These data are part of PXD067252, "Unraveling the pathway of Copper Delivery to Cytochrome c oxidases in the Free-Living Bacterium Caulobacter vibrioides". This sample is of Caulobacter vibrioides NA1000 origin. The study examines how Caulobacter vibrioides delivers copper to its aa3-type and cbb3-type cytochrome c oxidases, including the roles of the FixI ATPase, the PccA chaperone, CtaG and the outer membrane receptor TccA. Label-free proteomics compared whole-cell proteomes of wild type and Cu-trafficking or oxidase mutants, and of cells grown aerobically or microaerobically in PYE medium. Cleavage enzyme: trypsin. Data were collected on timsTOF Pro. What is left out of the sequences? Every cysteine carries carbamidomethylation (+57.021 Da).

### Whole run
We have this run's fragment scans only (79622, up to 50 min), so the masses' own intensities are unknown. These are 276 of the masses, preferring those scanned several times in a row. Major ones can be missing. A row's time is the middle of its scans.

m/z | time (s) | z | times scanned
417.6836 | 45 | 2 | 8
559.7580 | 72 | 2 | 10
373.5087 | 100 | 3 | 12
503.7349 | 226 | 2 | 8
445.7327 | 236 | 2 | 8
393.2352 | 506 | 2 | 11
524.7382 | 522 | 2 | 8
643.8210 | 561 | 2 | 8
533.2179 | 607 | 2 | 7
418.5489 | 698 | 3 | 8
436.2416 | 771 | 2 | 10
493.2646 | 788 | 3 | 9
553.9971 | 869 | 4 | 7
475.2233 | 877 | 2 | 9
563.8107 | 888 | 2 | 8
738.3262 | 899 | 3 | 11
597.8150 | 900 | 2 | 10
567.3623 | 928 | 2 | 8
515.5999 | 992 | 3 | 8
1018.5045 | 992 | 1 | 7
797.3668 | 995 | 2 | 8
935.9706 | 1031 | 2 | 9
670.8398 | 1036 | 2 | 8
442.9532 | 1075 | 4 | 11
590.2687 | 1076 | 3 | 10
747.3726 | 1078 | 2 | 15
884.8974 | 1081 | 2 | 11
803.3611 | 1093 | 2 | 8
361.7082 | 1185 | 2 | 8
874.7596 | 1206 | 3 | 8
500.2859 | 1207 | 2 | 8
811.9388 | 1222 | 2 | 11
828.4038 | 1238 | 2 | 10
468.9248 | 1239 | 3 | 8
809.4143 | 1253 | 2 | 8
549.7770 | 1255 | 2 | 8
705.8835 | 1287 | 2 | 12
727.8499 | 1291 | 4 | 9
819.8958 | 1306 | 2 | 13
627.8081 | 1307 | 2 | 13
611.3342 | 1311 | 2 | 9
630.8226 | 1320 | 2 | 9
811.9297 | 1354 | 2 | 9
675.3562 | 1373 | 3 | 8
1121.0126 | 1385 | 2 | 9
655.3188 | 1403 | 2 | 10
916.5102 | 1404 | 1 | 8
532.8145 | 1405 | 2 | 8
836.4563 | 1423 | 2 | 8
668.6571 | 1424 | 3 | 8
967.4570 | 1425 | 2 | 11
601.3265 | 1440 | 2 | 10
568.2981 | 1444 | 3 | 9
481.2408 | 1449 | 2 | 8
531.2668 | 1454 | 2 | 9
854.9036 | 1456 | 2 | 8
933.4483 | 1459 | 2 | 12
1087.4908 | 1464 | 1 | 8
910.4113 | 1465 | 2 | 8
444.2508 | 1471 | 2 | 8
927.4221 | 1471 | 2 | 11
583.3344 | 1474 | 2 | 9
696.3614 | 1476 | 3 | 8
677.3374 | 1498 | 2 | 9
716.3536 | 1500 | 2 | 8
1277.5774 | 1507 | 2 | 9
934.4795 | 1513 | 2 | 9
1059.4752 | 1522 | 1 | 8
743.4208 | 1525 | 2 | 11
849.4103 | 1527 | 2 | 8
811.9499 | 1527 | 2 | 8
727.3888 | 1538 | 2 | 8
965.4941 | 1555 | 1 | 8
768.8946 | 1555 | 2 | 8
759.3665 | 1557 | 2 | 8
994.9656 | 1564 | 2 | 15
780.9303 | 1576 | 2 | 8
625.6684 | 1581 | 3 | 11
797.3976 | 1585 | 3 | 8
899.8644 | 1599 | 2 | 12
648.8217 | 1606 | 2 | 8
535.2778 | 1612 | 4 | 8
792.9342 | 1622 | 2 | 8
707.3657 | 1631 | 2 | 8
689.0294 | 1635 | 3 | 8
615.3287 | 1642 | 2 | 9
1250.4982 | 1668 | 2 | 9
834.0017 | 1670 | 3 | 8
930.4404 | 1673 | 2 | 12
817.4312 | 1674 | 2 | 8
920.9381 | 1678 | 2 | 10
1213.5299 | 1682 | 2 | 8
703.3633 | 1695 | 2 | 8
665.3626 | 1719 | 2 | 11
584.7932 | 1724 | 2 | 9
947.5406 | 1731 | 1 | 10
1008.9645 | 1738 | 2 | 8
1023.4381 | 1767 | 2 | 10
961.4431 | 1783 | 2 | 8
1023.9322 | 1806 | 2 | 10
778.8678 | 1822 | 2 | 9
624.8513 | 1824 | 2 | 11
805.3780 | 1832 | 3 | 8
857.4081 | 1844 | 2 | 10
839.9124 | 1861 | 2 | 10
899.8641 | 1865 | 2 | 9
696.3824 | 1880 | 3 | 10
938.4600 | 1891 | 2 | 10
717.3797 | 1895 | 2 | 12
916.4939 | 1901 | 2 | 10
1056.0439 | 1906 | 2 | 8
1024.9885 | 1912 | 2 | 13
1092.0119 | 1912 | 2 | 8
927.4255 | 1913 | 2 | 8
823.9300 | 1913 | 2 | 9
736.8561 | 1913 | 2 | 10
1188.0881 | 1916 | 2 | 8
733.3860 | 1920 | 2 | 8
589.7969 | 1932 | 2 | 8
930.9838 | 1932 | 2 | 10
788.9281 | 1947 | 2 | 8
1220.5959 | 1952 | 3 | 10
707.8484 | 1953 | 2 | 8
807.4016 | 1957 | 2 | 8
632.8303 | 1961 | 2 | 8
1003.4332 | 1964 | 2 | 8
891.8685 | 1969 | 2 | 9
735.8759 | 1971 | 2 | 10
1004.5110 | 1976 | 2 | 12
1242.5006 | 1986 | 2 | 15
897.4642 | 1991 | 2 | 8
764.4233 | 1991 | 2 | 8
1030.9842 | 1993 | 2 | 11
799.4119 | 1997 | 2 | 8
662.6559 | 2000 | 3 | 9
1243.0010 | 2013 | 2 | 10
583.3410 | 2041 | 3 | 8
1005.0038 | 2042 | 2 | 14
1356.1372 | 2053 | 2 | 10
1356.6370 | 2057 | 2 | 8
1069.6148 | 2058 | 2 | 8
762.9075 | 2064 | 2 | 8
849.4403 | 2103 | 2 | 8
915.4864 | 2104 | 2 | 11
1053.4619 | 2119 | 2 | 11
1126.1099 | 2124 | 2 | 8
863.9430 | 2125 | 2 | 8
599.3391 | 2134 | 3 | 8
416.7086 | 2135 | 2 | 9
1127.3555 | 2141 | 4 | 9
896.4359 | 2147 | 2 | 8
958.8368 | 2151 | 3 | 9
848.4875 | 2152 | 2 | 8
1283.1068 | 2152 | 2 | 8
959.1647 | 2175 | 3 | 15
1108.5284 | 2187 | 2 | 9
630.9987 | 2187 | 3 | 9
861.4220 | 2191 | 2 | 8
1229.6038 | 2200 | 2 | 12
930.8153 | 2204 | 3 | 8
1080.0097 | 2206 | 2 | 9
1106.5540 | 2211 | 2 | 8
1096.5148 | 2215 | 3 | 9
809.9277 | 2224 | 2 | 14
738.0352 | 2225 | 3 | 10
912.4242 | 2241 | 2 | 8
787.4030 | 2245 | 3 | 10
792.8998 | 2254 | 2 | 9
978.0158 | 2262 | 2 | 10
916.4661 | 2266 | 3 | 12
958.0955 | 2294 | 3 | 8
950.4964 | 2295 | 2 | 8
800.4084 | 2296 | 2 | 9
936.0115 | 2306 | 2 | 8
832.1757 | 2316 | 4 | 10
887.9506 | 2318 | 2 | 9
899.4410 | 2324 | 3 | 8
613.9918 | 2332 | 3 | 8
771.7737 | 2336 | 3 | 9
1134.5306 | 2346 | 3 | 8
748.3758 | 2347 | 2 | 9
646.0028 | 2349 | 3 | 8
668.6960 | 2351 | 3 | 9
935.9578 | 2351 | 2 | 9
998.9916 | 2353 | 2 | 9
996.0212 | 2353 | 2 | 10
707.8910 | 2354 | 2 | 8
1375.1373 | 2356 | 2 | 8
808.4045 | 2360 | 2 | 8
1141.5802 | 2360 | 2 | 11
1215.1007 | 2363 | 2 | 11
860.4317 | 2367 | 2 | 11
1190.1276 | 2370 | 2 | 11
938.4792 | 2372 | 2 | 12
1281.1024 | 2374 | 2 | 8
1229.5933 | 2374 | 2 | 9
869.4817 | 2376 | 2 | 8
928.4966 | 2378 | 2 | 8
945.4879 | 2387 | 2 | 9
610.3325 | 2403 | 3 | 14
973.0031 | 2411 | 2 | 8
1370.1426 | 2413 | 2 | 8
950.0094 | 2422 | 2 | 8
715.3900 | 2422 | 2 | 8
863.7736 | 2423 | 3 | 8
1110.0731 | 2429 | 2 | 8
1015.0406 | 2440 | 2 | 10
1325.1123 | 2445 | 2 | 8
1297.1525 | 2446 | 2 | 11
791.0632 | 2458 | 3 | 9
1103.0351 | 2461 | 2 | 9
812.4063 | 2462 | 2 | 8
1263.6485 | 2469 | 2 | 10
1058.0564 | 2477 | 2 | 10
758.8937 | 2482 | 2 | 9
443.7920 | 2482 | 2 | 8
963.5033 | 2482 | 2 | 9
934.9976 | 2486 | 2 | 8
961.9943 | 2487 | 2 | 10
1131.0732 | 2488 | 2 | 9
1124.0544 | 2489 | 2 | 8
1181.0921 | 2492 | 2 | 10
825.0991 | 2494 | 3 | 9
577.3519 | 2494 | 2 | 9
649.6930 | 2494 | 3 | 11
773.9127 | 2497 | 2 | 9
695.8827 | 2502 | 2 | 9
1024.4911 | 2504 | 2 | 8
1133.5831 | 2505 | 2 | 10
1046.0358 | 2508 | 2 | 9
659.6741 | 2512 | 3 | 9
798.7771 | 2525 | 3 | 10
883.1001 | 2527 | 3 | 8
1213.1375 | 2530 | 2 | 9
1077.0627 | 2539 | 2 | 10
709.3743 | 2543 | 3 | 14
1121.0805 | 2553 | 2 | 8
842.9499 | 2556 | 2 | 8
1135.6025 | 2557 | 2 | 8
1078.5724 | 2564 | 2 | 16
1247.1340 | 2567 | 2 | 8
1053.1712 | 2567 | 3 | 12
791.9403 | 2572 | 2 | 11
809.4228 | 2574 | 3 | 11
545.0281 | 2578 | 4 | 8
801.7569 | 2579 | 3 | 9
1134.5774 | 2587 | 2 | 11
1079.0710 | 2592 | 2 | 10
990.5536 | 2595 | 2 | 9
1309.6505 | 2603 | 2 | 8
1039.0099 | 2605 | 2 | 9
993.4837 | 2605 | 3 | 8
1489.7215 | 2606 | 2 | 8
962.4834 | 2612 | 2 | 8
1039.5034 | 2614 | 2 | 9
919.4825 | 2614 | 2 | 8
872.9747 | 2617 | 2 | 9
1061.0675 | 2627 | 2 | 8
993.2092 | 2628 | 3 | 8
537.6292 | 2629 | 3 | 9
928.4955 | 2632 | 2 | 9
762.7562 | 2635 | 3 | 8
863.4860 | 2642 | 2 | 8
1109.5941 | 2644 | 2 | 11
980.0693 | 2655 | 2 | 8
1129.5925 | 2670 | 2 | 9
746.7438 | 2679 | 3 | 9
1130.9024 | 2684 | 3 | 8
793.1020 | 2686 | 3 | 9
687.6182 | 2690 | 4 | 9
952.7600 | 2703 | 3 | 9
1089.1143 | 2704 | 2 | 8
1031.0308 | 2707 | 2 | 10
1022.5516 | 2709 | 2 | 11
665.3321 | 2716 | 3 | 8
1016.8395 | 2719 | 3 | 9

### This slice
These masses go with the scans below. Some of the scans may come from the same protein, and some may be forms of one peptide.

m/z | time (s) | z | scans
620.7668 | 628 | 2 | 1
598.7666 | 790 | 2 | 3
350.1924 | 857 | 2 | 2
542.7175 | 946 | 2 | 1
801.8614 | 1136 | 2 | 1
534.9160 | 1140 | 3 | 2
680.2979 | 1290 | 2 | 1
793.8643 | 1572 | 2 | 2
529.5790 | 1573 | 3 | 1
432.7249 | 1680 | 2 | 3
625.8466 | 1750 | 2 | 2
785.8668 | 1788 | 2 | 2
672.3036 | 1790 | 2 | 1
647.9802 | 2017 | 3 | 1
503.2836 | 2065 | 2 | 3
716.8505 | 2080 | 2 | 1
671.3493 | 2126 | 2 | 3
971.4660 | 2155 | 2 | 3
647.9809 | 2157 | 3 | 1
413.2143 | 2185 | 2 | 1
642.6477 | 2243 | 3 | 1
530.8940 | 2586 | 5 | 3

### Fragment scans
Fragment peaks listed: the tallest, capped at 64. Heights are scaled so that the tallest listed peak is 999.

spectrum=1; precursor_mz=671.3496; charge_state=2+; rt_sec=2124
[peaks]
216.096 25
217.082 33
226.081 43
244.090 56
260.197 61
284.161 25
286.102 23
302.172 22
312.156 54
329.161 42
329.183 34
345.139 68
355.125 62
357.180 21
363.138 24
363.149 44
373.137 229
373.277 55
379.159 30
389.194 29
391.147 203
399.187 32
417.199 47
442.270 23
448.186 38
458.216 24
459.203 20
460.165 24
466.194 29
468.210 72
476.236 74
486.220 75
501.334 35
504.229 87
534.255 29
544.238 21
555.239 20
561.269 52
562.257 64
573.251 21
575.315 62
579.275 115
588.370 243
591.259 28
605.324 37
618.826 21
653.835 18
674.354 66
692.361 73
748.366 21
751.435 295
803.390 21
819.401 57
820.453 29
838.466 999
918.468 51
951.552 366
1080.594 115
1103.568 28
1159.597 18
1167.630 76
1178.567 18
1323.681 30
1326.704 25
Labelled peaks: 838.47 is y7 | 951.55 is y8 | 751.44 is y6 | 588.37 is y5 | 373.14 is b4-18 | 391.15 is b4 | 1080.59 is y9 | 504.23 is b5 | 1167.63 is y10 | 486.22 is b5-18 | 476.24 is a5 | 575.32 is y10-18^2 | 260.20 is y2 | 244.09 is b3-18 | 373.28 is y3 | 417.20 is int(SSEI) | 363.15 is a4 | 501.33 is y4 | 329.18 is int(SQL) | 217.08 is int(SE) | 379.16 is int(YSQ) | 466.19 is int(SYSQ) | 820.45 is y7-18 | 591.26 is b6 | 216.10 is int(SQ) | 573.25 is b6-18 | 618.83 is y11-18^2 | 1178.57 is b11-17
Rank 1: SSSEISYSQLLK
How sure: 99%
Protein: ATP-dependent zinc metalloprotease FtsH (ftsH, B8H444)

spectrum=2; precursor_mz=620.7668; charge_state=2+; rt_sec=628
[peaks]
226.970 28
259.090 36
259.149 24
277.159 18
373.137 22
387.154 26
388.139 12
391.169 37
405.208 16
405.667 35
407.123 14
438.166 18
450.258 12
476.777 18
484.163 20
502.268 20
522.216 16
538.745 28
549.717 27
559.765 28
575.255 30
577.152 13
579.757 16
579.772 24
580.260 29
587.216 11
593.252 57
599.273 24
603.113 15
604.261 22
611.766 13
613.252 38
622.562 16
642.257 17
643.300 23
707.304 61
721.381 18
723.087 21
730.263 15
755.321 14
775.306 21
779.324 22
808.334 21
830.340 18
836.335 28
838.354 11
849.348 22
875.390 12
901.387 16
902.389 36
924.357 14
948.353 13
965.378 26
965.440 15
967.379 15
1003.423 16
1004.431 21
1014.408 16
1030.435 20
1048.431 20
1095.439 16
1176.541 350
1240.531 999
Labelled peaks: 1240.53 is precursor | 707.30 is b6 | 593.25 is b5 | 391.17 is b3 | 836.34 is b7 | 965.38 is b8 | 643.30 is b6-64 | 779.32 is y6 | 901.39 is b8-64 | 611.77 is precursor-18^2 | 948.35 is b8-17
Rank 1: RSM[+15.9949]AMNEEEK
How sure: 90%
Protein: ATP-dependent zinc metalloprotease FtsH (ftsH, B8H444)

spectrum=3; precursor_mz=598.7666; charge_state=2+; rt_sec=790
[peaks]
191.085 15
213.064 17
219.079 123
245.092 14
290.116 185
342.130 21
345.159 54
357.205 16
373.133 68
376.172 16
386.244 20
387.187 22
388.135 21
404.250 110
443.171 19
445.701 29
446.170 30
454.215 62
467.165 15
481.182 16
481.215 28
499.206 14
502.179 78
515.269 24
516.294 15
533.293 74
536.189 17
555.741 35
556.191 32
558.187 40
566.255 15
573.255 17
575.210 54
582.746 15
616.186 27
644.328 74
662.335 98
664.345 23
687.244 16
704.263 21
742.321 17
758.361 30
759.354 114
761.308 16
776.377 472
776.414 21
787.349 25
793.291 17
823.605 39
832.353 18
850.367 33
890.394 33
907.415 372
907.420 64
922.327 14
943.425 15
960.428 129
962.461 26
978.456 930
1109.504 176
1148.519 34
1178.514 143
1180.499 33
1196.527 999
Labelled peaks: 1196.53 is precursor | 978.46 is y8 | 776.38 is y6 | 290.12 is b3 | 1109.50 is y9 | 219.08 is b2 | 759.35 is y6-17 | 404.25 is y3 | 662.34 is y5 | 502.18 is int(NEEE) | 533.29 is y4 | 644.33 is y5-18 | 373.13 is int(NEE) | 907.42 is y7 | 454.22 is y7^2 | 890.39 is y7-17 | 446.17 is int(AMNE) | 758.36 is y6-18 | 445.70 is y7-17^2 | 481.22 is y8-17^2 | 387.19 is int(EEK) | 388.14 is int(EEE) | 386.24 is y3-18 | 793.29 is b7 | 191.09 is a2 | 922.33 is b8
Rank 1: SMAMNEEEKK
How sure: 99%
Protein: ATP-dependent zinc metalloprotease FtsH (ftsH, B8H444)

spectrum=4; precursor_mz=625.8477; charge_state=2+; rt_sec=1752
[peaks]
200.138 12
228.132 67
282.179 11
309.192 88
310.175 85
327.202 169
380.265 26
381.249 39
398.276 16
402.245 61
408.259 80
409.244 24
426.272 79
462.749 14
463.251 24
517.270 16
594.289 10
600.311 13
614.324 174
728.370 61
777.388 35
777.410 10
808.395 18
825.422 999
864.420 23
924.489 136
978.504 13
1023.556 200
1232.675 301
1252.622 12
Labelled peaks: 825.42 is y8 | 1023.56 is y10 | 614.32 is y6 | 327.20 is b3 | 924.49 is y9 | 309.19 is b3-18 | 310.18 is b3-17 | 408.26 is b4-18 | 426.27 is b4 | 228.13 is b2 | 728.37 is y7 | 402.25 is y4 | 409.24 is b4-17 | 808.40 is y8-17 | 517.27 is y5 | 398.28 is a4 | 462.75 is y9^2 | 200.14 is a2 | 594.29 is int(PNPDVA)
Rank 1: QVVVPNPDVAGR
How sure: 99%
Protein: ATP-dependent zinc metalloprotease FtsH (ftsH, B8H444)

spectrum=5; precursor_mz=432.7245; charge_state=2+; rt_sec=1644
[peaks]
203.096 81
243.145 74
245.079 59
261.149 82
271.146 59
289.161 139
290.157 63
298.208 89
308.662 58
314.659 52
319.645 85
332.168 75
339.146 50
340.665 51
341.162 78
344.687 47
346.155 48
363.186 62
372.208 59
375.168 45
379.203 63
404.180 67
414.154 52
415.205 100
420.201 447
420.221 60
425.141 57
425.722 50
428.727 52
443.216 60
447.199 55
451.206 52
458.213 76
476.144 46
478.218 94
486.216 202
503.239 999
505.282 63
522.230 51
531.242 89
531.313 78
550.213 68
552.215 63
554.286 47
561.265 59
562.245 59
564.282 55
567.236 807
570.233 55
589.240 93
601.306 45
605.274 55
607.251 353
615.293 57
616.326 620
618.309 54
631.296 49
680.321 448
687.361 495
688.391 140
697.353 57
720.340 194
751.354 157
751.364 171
Labelled peaks: 503.24 is y5-64 | 567.24 is y5 | 616.33 is y6-64 | 687.36 is y7-64 | 680.32 is y6 | 420.20 is y4 | 751.36 is y7 | 289.16 is y3 | 298.21 is b3 | 550.21 is y5-17 | 308.66 is y6-64^2 | 615.29 is b6-18 | 340.67 is y6^2
Rank 1: LAIM[+15.9949]MGGR
How sure: 98%
Protein: ATP-dependent zinc metalloprotease FtsH (ftsH, B8H444)

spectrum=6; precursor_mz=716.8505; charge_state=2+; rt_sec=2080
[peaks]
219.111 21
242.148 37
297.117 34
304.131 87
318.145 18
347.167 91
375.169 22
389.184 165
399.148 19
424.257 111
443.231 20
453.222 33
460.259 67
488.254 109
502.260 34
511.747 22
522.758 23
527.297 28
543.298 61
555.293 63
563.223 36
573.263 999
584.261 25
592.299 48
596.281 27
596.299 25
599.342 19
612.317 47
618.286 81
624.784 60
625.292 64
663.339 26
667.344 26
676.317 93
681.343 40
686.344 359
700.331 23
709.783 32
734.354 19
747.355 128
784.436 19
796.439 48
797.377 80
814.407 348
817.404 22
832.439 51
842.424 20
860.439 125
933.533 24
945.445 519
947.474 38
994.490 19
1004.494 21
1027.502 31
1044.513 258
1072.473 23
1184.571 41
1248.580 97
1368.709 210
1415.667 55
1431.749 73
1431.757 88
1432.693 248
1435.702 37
Labelled peaks: 573.26 is y5 | 945.45 is y8 | 686.34 is y6 | 814.41 is y7 | 1044.51 is y9 | 1432.69 is precursor | 389.18 is b4 | 747.36 is b7 | 860.44 is b8 | 424.26 is b5-64 | 488.25 is b5 | 1248.58 is y11 | 347.17 is y3 | 304.13 is int(GM[+15.9949]V) | 797.38 is y7-17 | 460.26 is a5 | 555.29 is b6-64 | 624.78 is y11^2 | 832.44 is a8 | 796.44 is b8-64 | 1184.57 is y11-64 | 681.34 is y12^2 | 242.15 is b3 | 1027.50 is y9-17 | 596.28 is y10^2 | 522.76 is y9^2 | 842.42 is b8-18 | 399.15 is int(PEGD)
Rank 1: ALGM[+15.9949]VMQLPEGDR
How sure: 99%
Protein: ATP-dependent zinc metalloprotease FtsH (ftsH, B8H444)

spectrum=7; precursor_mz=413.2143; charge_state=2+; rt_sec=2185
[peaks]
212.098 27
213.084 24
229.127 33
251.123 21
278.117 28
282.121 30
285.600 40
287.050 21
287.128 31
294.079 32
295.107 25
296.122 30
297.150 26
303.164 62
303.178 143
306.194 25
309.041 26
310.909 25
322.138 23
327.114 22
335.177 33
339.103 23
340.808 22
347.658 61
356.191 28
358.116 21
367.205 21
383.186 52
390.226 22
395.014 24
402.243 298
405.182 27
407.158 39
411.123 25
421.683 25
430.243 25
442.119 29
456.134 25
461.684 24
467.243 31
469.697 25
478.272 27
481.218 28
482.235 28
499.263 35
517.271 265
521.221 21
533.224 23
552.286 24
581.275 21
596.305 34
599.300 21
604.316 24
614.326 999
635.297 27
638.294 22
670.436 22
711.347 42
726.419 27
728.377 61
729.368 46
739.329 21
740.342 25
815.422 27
Against scan 4, this peptide measures about 425.27 Da lighter. Shared peaks include scan 4's y4, y5, y6 and y7.
Labelled peaks: 614.33 is y6 | 402.24 is y4 | 517.27 is y5 | 303.18 is y3 | 728.38 is y7 | 711.35 is y7-17 | 407.16 is b4-17 | 499.26 is y5-18 | 596.31 is y6-18
Rank 1: PNPDVAGR
How sure: 99%
Protein: ATP-dependent zinc metalloprotease FtsH (ftsH, B8H444)

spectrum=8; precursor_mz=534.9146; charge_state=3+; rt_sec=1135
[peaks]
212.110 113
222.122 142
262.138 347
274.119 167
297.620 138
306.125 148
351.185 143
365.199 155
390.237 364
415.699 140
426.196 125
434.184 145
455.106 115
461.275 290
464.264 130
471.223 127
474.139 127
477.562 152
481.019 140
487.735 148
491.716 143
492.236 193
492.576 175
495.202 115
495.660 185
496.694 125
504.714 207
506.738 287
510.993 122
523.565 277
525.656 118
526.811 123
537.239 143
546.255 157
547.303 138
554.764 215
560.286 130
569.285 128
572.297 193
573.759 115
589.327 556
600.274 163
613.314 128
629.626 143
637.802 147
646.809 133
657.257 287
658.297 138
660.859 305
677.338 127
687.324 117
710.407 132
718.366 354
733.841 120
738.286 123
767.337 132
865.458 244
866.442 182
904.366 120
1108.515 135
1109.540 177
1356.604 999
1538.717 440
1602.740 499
Labelled peaks: 1356.60 is y11 | 589.33 is y5 | 390.24 is y3 | 718.37 is y6 | 262.14 is y2 | 461.28 is y4 | 865.46 is y7 | 554.76 is y9^2 | 572.30 is y5-17 | 546.26 is y9-17^2 | 1108.52 is y9 | 738.29 is b6 | 495.20 is b4
Rank 1: M[+15.9949]VTM[+15.9949]QDFEQAKDK
How sure: 90%
Protein: ATP-dependent zinc metalloprotease FtsH (ftsH, B8H444)

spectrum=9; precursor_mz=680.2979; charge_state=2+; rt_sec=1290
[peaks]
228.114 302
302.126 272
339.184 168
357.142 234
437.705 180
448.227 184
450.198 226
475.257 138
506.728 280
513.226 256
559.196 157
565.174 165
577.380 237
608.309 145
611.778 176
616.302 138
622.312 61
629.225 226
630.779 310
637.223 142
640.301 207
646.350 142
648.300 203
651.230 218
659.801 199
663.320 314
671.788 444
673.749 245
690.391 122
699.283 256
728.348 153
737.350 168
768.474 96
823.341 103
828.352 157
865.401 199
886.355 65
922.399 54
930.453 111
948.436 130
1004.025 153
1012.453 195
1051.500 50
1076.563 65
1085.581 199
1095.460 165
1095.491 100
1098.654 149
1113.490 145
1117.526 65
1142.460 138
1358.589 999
Labelled peaks: 671.79 is precursor-17^2 | 506.73 is y8^2 | 865.40 is y7 | 1012.45 is y8 | 737.35 is y6 | 1113.49 is y9 | 475.26 is y4 | 1142.46 is b9 | 1095.49 is y9-18 | 622.31 is y5
Rank 1: M[+15.9949]VTM[+15.9949]QDFEQAK
How sure: 99%
Protein: ATP-dependent zinc metalloprotease FtsH (ftsH, B8H444)

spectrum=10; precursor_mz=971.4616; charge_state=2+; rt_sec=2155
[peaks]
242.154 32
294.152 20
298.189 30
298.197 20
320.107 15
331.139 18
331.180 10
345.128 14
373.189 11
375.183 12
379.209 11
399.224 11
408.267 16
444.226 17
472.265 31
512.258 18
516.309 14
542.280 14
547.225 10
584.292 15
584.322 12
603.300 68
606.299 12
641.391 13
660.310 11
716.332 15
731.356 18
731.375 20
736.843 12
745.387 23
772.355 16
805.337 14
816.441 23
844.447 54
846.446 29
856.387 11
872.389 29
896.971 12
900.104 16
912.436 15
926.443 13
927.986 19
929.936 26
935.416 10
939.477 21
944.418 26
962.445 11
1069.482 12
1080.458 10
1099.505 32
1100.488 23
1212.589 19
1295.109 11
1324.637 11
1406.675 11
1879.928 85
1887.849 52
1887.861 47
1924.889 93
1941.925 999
Labelled peaks: 1941.93 is precursor | 603.30 is b6 | 844.45 is b8 | 242.15 is b3 | 472.27 is b5 | 872.39 is y7 | 939.48 is precursor-64^2 | 294.15 is y2 | 731.36 is b7 | 606.30 is y10^2 | 1406.68 is y12-64 | 962.45 is precursor-18^2 | 373.19 is b4 | 1080.46 is y9-18
Rank 1: ALGMVMQLPEGDRYSM[+15.9949]K
How sure: 90%
Protein: ATP-dependent zinc metalloprotease FtsH (ftsH, B8H444)

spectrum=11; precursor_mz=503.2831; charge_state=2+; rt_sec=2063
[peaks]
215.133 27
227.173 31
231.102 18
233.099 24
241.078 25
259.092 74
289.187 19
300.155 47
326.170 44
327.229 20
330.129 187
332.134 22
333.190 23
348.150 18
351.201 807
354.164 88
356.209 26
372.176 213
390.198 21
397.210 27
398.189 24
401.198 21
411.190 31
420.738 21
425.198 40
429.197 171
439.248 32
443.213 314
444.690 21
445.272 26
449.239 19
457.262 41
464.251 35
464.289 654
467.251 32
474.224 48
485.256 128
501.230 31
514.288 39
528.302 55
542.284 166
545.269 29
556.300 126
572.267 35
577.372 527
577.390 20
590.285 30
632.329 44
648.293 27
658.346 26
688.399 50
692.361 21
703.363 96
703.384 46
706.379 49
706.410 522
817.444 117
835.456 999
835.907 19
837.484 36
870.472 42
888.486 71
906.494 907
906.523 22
Labelled peaks: 835.46 is y7 | 906.49 is y8 | 351.20 is y3 | 464.29 is y4 | 577.37 is y5 | 706.41 is y6 | 443.21 is int(AEEI) | 372.18 is int(EEI) | 330.13 is int(AEE) | 429.20 is b4 | 542.28 is b5 | 817.44 is y7-18 | 354.16 is int(EEI-18) | 259.09 is int(EE) | 888.49 is y8-18 | 688.40 is y6-18 | 300.16 is b3 | 514.29 is a5 | 411.19 is b4-18 | 333.19 is y3-18 | 289.19 is y5^2
Rank 1: VAEEIIFGK
How sure: 99%
Protein: ATP-dependent zinc metalloprotease FtsH (ftsH, B8H444)

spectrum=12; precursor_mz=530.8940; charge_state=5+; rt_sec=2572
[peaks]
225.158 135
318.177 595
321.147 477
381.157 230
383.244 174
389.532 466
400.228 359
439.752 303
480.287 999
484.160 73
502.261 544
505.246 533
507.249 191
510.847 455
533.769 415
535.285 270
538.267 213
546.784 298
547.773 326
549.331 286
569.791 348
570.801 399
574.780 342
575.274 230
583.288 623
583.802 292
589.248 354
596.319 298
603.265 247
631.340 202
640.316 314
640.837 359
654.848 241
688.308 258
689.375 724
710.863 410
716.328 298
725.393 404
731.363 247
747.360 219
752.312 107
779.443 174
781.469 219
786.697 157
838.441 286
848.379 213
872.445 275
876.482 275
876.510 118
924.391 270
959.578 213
Labelled peaks: 480.29 is y4 | 689.38 is b13^2 | 583.29 is b11^2 | 574.78 is b11-17^2 | 547.77 is b10^2 | 838.44 is b16^2 | 876.48 is y8 | 383.24 is y3 | 779.44 is y7 | 225.16 is b2-17
Rank 1: KLTAYHEGGHAIVALNVPLADPVHK
How sure: 90%
Protein: ATP-dependent zinc metalloprotease FtsH (ftsH, B8H444)

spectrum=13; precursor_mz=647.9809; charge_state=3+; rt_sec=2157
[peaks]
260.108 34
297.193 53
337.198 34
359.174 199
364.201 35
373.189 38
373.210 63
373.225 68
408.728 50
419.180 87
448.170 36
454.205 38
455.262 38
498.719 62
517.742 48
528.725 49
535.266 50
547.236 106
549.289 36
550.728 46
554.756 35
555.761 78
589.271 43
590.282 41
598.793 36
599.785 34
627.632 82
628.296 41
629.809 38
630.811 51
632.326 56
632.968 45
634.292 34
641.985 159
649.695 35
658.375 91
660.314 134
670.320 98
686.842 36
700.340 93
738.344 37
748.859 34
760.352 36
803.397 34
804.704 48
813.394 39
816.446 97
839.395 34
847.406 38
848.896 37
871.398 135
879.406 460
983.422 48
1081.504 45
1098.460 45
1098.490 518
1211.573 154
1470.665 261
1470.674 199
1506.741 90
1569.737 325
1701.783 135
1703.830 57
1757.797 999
Labelled peaks: 1757.80 is y15 | 1098.49 is y9 | 879.41 is y15^2 | 1569.74 is y13 | 359.17 is int(VMQ) | 1470.67 is y12 | 1211.57 is y10 | 670.32 is y11^2 | 700.34 is y5 | 419.18 is int(GMVM) | 983.42 is y8-18 | 373.19 is b4 | 847.41 is y15-64^2 | 260.11 is int(MQ)
Rank 1: ALGMVMQLPEGDRYSM[+15.9949]K
How sure: 90%
Protein: ATP-dependent zinc metalloprotease FtsH (ftsH, B8H444)

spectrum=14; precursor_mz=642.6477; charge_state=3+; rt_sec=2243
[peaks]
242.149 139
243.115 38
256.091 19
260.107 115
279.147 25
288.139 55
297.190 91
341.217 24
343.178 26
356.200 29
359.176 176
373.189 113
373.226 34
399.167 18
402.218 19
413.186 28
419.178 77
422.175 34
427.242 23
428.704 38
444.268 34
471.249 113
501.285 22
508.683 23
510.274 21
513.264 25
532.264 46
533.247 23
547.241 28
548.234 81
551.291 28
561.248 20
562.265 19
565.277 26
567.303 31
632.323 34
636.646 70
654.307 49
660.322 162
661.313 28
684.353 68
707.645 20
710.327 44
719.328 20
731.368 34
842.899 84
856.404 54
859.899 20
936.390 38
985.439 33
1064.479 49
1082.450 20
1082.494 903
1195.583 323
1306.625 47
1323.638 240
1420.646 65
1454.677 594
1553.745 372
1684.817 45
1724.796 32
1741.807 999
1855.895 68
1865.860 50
Compared with scan 10, this peptide measures about 15.99 Da lighter. Recurring here: that scan's b3, b4 and b7. Shifted by that mass: that scan's y7 to 856.40.
Labelled peaks: 1741.81 is y15 | 1082.49 is y9 | 1454.68 is y12 | 1553.75 is y13 | 1195.58 is y10 | 1323.64 is y11 | 359.18 is int(VMQ) | 242.15 is b3 | 260.11 is int(MQ) | 373.19 is b4 | 842.90 is y14^2 | 419.18 is int(GMVM) | 636.65 is precursor-18^3 | 684.35 is y5 | 288.14 is int(GMV) | 856.40 is y7 | 1064.48 is y9-18 | 1306.63 is y11-17 | 1684.82 is y14 | 428.70 is y7^2 | 731.37 is b7 | 985.44 is y8 | 1724.80 is y15-17 | 533.25 is y9-17^2 | 719.33 is y12-17^2 | 562.27 is y14^3
Rank 1: ALGMVMQLPEGDRYSMK
How sure: 99%
Protein: ATP-dependent zinc metalloprotease FtsH (ftsH, B8H444)

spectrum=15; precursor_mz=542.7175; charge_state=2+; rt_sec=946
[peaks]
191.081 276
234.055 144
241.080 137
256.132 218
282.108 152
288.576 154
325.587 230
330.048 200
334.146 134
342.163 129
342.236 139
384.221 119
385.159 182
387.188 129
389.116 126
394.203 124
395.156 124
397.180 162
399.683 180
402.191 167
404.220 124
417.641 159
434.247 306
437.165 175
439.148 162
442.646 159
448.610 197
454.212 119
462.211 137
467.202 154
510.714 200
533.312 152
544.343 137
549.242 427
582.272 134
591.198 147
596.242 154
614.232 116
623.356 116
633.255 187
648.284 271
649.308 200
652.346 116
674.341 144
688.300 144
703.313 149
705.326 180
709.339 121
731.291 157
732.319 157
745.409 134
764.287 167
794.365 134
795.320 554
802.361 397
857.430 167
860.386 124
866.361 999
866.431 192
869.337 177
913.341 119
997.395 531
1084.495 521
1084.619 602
Relative to scan 3, this peptide measures about 112.10 Da lighter. Moved by the same mass: scan 3's y7 to 795.32 (y6 here), y8 to 866.36 (y7 here), y9 to 997.40 (y8 here).
Labelled peaks: 866.36 is y7 | 795.32 is y6 | 997.40 is y8 | 802.36 is y7-64 | 648.28 is y5 | 387.19 is y3-18
Rank 1: SMAM[+15.9949]NEEEK
How sure: 99%
Protein: ATP-dependent zinc metalloprotease FtsH (ftsH, B8H444)

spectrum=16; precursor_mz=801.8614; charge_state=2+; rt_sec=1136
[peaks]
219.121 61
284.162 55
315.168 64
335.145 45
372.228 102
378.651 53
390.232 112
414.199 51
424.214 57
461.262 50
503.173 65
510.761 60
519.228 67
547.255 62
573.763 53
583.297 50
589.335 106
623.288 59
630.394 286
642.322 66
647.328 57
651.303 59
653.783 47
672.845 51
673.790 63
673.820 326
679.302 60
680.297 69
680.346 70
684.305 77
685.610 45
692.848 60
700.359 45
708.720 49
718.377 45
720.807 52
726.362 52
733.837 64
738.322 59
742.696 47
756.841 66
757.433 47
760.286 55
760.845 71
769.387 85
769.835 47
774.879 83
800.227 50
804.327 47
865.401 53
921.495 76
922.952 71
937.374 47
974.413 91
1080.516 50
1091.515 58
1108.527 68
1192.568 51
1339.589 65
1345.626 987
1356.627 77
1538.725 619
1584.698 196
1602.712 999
The same neutral mass as scan 8, at another charge and at about the same time. The peaks in common include that scan's y3, y5, y6, y9 and y11.
Labelled peaks: 390.23 is y3 | 589.34 is y5 | 372.23 is y3-18 | 1356.63 is y11 | 1108.53 is y9 | 1339.59 is y11-17 | 219.12 is a2 | 1091.52 is y9-17 | 424.21 is y7-18^2 | 284.16 is b3-64 | 700.36 is y6-18 | 718.38 is y6
Rank 1: M[+15.9949]VTM[+15.9949]QDFEQAKDK
How sure: 90%
Protein: ATP-dependent zinc metalloprotease FtsH (ftsH, B8H444)

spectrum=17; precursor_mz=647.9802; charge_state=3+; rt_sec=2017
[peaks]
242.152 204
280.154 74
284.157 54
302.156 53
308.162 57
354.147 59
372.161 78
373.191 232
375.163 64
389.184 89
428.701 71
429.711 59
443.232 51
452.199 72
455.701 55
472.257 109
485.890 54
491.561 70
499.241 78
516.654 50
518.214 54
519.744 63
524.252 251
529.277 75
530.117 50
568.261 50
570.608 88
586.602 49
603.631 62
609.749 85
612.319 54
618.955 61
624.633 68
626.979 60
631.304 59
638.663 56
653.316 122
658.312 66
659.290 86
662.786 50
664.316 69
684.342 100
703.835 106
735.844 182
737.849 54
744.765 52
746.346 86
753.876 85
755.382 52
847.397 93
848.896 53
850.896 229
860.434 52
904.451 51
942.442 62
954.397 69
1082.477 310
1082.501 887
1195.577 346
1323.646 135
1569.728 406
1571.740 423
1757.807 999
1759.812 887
Same precursor as scan 13, but 2 min earlier. A modification may sit on another residue here, which would move the fragments between the two sites. Shared peaks include that scan's b4, y13 and y15.
Labelled peaks: 1757.81 is y15 | 1082.50 is y9 | 1569.73 is y13 | 1195.58 is y10 | 373.19 is b4 | 850.90 is y14^2 | 242.15 is b3 | 735.84 is y12^2 | 1323.65 is y11 | 653.32 is y11-18^2 | 472.26 is b5 | 684.34 is y5 | 389.18 is int(M[+15.9949]QL) | 428.70 is y7^2 | 302.16 is int(LGM) | 860.43 is b8 | 586.60 is y15^3
Rank 1: ALGMVM[+15.9949]QLPEGDRYSMK
How sure: 99%
Protein: ATP-dependent zinc metalloprotease FtsH (ftsH, B8H444)

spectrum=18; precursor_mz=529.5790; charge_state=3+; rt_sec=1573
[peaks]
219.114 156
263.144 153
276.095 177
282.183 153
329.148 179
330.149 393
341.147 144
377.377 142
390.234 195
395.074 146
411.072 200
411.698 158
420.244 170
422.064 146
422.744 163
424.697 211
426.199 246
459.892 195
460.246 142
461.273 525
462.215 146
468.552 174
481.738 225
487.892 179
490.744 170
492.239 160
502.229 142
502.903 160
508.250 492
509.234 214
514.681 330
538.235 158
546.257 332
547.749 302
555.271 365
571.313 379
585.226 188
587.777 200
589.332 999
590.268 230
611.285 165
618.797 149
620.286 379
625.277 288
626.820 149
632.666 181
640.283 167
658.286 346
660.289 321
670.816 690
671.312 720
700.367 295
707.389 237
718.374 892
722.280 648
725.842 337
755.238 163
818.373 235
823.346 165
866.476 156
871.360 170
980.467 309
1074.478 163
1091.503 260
Compared with scan 16, this peptide measures about 15.99 Da lighter. The peaks in common include scan 16's y3, y5 and y6.
Labelled peaks: 589.33 is y5 | 718.37 is y6 | 671.31 is y11^2 M+1 | 670.82 is y11^2 | 722.28 is b6 | 461.27 is y4 | 330.15 is b3-18 | 571.31 is y5-18 | 620.29 is y10^2 | 658.29 is b6-64 | 546.26 is y9-17^2 | 980.47 is y8 | 700.37 is y6-18 | 1091.50 is y9-17 | 481.74 is y8-18^2 | 390.23 is y3 | 329.15 is int(EQA) | 490.74 is y8^2 | 611.29 is y10-18^2 | 219.11 is a2
Rank 1: M[+15.9949]VTMQDFEQAKDK
How sure: 99%
Protein: ATP-dependent zinc metalloprotease FtsH (ftsH, B8H444)

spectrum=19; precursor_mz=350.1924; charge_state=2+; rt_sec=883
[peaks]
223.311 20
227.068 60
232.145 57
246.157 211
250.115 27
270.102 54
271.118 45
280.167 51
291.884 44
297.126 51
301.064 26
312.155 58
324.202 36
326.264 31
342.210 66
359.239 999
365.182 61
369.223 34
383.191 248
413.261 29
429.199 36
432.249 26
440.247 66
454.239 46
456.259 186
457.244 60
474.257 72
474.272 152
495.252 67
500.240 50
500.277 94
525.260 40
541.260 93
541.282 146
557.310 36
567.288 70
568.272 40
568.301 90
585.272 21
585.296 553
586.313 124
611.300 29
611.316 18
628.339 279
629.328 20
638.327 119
Labelled peaks: 359.24 is y3 | 628.34 is y6 | 246.16 is y2 | 456.26 is y4-18 | 474.27 is y4 | 342.21 is y3-17 | 457.24 is y4-17 | 312.16 is int(T[-18.0106]DL) | 454.24 is b5 | 525.26 is b6 | 557.31 is y5 | 611.32 is y6-17
Rank 1: AAT[-18.0106]DLAR
How sure: 75%
Alternative assignments: AATD[-18.0106]LAR, probability 15%
The doubt is over which residue is modified.
Protein: ATP-dependent zinc metalloprotease FtsH (ftsH, B8H444)

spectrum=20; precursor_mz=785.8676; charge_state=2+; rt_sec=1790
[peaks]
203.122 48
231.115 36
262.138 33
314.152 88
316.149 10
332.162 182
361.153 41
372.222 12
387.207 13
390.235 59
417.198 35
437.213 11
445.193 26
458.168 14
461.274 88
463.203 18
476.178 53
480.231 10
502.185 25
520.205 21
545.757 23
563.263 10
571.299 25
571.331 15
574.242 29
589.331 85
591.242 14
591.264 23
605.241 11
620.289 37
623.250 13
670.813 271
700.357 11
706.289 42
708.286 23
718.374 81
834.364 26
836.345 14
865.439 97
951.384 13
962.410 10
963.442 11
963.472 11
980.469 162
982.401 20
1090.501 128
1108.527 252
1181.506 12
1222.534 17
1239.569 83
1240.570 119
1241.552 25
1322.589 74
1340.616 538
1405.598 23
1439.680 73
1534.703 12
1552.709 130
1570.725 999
Relative to scan 18, this peptide measures about 15.99 Da lighter. The peaks in common include scan 18's y3, y4, y5, y6, y8, y10^2 and y11^2. Moved by the same mass: scan 18's b6 to 706.29.
Labelled peaks: 1570.73 is precursor | 1340.62 is y11 | 670.81 is y11^2 | 1108.53 is y9 | 332.16 is b3 | 980.47 is y8 | 1240.57 is y10 M+1 | 865.44 is y7 | 314.15 is b3-18 | 461.27 is y4 | 589.33 is y5 | 1239.57 is y10 | 718.37 is y6 | 1439.68 is y12 | 390.24 is y3 | 476.18 is int(TMQD) | 203.12 is a2 | 706.29 is b6 | 361.15 is int(TMQ) | 620.29 is y10^2 | 231.12 is b2 | 262.14 is y2 | 574.24 is b5-17 | 445.19 is b4-18 | 545.76 is y9-18^2 | 591.26 is b5 | 520.21 is int(QDFE) | 982.40 is b8 | 463.20 is b4 | 1222.53 is y10-17 | 372.22 is y3-18 | 1181.51 is b10 | 700.36 is y6-18 | 963.44 is y8-17
Rank 1: MVTMQDFEQAKDK
How sure: 99%
Protein: ATP-dependent zinc metalloprotease FtsH (ftsH, B8H444)

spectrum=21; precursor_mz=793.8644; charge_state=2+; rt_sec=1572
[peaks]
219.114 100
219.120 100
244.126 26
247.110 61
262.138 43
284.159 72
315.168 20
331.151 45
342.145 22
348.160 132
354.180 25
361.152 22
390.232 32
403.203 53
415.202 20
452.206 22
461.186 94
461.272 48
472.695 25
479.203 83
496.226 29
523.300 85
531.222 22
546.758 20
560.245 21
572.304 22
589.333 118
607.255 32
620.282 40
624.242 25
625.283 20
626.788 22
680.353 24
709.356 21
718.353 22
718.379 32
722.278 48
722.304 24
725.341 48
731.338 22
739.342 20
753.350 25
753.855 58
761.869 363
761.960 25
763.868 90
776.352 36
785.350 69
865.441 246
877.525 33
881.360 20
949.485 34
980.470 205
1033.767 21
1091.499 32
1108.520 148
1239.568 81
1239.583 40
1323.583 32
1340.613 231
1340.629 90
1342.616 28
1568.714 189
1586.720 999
The same neutral mass as scan 18, at another charge and at about the same time. The peaks in common include scan 18's b6, y3, y4, y5, y6, y8 and y10^2.
Labelled peaks: 1586.72 is precursor | 865.44 is y7 | 1340.61 is y11 | 980.47 is y8 | 1108.52 is y9 | 348.16 is b3 | 589.33 is y5 | 219.11 is a2 | 461.19 is b4-18 | 479.20 is b4 | 1239.57 is y10 | 284.16 is b3-64 | 785.35 is precursor-17^2 | 247.11 is b2 | 461.27 is y4 | 722.28 is b6 | 262.14 is y2 | 620.28 is y10^2 | 1323.58 is y11-17 | 607.26 is b5 | 1091.50 is y9-17 | 390.23 is y3 | 718.38 is y6 | 244.13 is y2-18 | 361.15 is int(TMQ) | 572.30 is y5-17 | 415.20 is b4-64 | 315.17 is int(AKD)
Rank 1: M[+15.9949]VTMQDFEQAKDK
How sure: 99%
Protein: ATP-dependent zinc metalloprotease FtsH (ftsH, B8H444)

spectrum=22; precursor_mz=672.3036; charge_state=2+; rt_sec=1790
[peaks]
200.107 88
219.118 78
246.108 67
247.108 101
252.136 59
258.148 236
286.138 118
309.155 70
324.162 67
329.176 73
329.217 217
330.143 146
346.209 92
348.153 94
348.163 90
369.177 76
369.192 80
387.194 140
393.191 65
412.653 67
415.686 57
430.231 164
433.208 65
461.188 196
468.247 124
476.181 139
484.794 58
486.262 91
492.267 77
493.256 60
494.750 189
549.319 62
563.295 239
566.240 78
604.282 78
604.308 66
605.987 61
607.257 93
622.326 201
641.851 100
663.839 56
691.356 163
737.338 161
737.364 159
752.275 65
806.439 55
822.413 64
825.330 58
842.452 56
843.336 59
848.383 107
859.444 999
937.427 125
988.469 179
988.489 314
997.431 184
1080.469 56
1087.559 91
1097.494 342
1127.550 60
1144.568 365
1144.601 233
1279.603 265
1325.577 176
Against scan 9, this peptide measures about 15.99 Da lighter. The peaks in common include that scan's y5 and y6. Shifted by that mass: scan 9's y9 to 1097.49.
Labelled peaks: 1097.49 is y9 | 622.33 is y5 | 461.19 is b4-18 | 737.34 is y6 | 330.14 is b3-18 | 476.18 is int(TMQD) | 848.38 is y7-17 | 247.11 is b2 | 607.26 is b5 | 346.21 is y3 | 348.16 is b3 | 219.12 is a2 | 369.18 is y6^2 | 329.18 is y3-17 | 604.31 is y5-18 | 433.21 is y7^2 | 1080.47 is y9-17
Rank 1: M[+15.9949]VTMQDFEQAK
How sure: 99%
Protein: ATP-dependent zinc metalloprotease FtsH (ftsH, B8H444)

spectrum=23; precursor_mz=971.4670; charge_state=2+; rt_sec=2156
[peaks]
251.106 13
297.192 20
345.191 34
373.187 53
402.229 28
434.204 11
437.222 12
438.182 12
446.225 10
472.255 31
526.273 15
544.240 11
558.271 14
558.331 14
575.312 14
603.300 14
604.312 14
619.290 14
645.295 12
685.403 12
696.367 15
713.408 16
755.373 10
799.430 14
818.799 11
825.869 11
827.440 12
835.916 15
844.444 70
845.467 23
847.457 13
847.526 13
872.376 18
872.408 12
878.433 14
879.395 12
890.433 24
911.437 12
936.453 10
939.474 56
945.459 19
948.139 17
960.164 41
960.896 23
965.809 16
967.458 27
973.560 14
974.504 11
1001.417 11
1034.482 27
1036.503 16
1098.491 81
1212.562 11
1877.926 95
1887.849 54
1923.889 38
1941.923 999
The same neutral mass as scan 13, at another charge and at about the same time. Shared peaks include scan 13's b4, y9 and y15^2.
Labelled peaks: 1098.49 is y9 | 844.44 is b8 | 373.19 is b4 | 345.19 is a4 | 472.26 is b5 | 1034.48 is y9-64 | 603.30 is b6 | 872.41 is y7 | 879.40 is y15^2 | 544.24 is y4 | 1001.42 is y8
Rank 1: ALGMVMQLPEGDRYSM[+15.9949]K
How sure: 90%
Protein: ATP-dependent zinc metalloprotease FtsH (ftsH, B8H444)

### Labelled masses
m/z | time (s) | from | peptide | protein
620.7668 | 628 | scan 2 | RSM[+15.9949]AMNEEEK | ftsH
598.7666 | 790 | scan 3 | SMAMNEEEKK | ftsH
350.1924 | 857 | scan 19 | AAT[-18.0106]DLAR (site uncertain) | ftsH
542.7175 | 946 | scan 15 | SMAM[+15.9949]NEEEK | ftsH
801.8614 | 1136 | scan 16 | M[+15.9949]VTM[+15.9949]QDFEQAKDK | ftsH
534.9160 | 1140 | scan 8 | M[+15.9949]VTM[+15.9949]QDFEQAKDK | ftsH
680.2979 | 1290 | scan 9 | M[+15.9949]VTM[+15.9949]QDFEQAK | ftsH
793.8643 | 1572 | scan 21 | M[+15.9949]VTMQDFEQAKDK | ftsH
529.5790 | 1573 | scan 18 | M[+15.9949]VTMQDFEQAKDK | ftsH
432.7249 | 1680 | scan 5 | LAIM[+15.9949]MGGR | ftsH
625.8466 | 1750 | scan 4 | QVVVPNPDVAGR | ftsH
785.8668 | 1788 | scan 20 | MVTMQDFEQAKDK | ftsH
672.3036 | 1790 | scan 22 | M[+15.9949]VTMQDFEQAK | ftsH
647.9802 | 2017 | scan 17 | ALGMVM[+15.9949]QLPEGDRYSMK | ftsH
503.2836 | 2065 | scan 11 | VAEEIIFGK | ftsH
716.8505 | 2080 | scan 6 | ALGM[+15.9949]VMQLPEGDR | ftsH
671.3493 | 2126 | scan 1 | SSSEISYSQLLK | ftsH
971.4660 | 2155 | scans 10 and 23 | ALGMVMQLPEGDRYSM[+15.9949]K | ftsH
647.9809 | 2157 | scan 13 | ALGMVMQLPEGDRYSM[+15.9949]K | ftsH
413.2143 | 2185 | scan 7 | PNPDVAGR | ftsH
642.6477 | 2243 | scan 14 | ALGMVMQLPEGDRYSMK | ftsH
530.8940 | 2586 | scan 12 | KLTAYHEGGHAIVALNVPLADPVHK | ftsH

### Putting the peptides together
- Scans 1, 2, 3, 4, 5, 6, 7, 8, 9, 10, 11, 12, 13, 14, 15, 16, 17, 18, 19, 20, 21, 22 and 23: 14 peptides of ATP-dependent zinc metalloprotease FtsH (ftsH, B8H444). These scans cover residues 30-41, 315-326, 378-390, 398-432, 441-457, 465-481 and 494-500 of its 626 residues.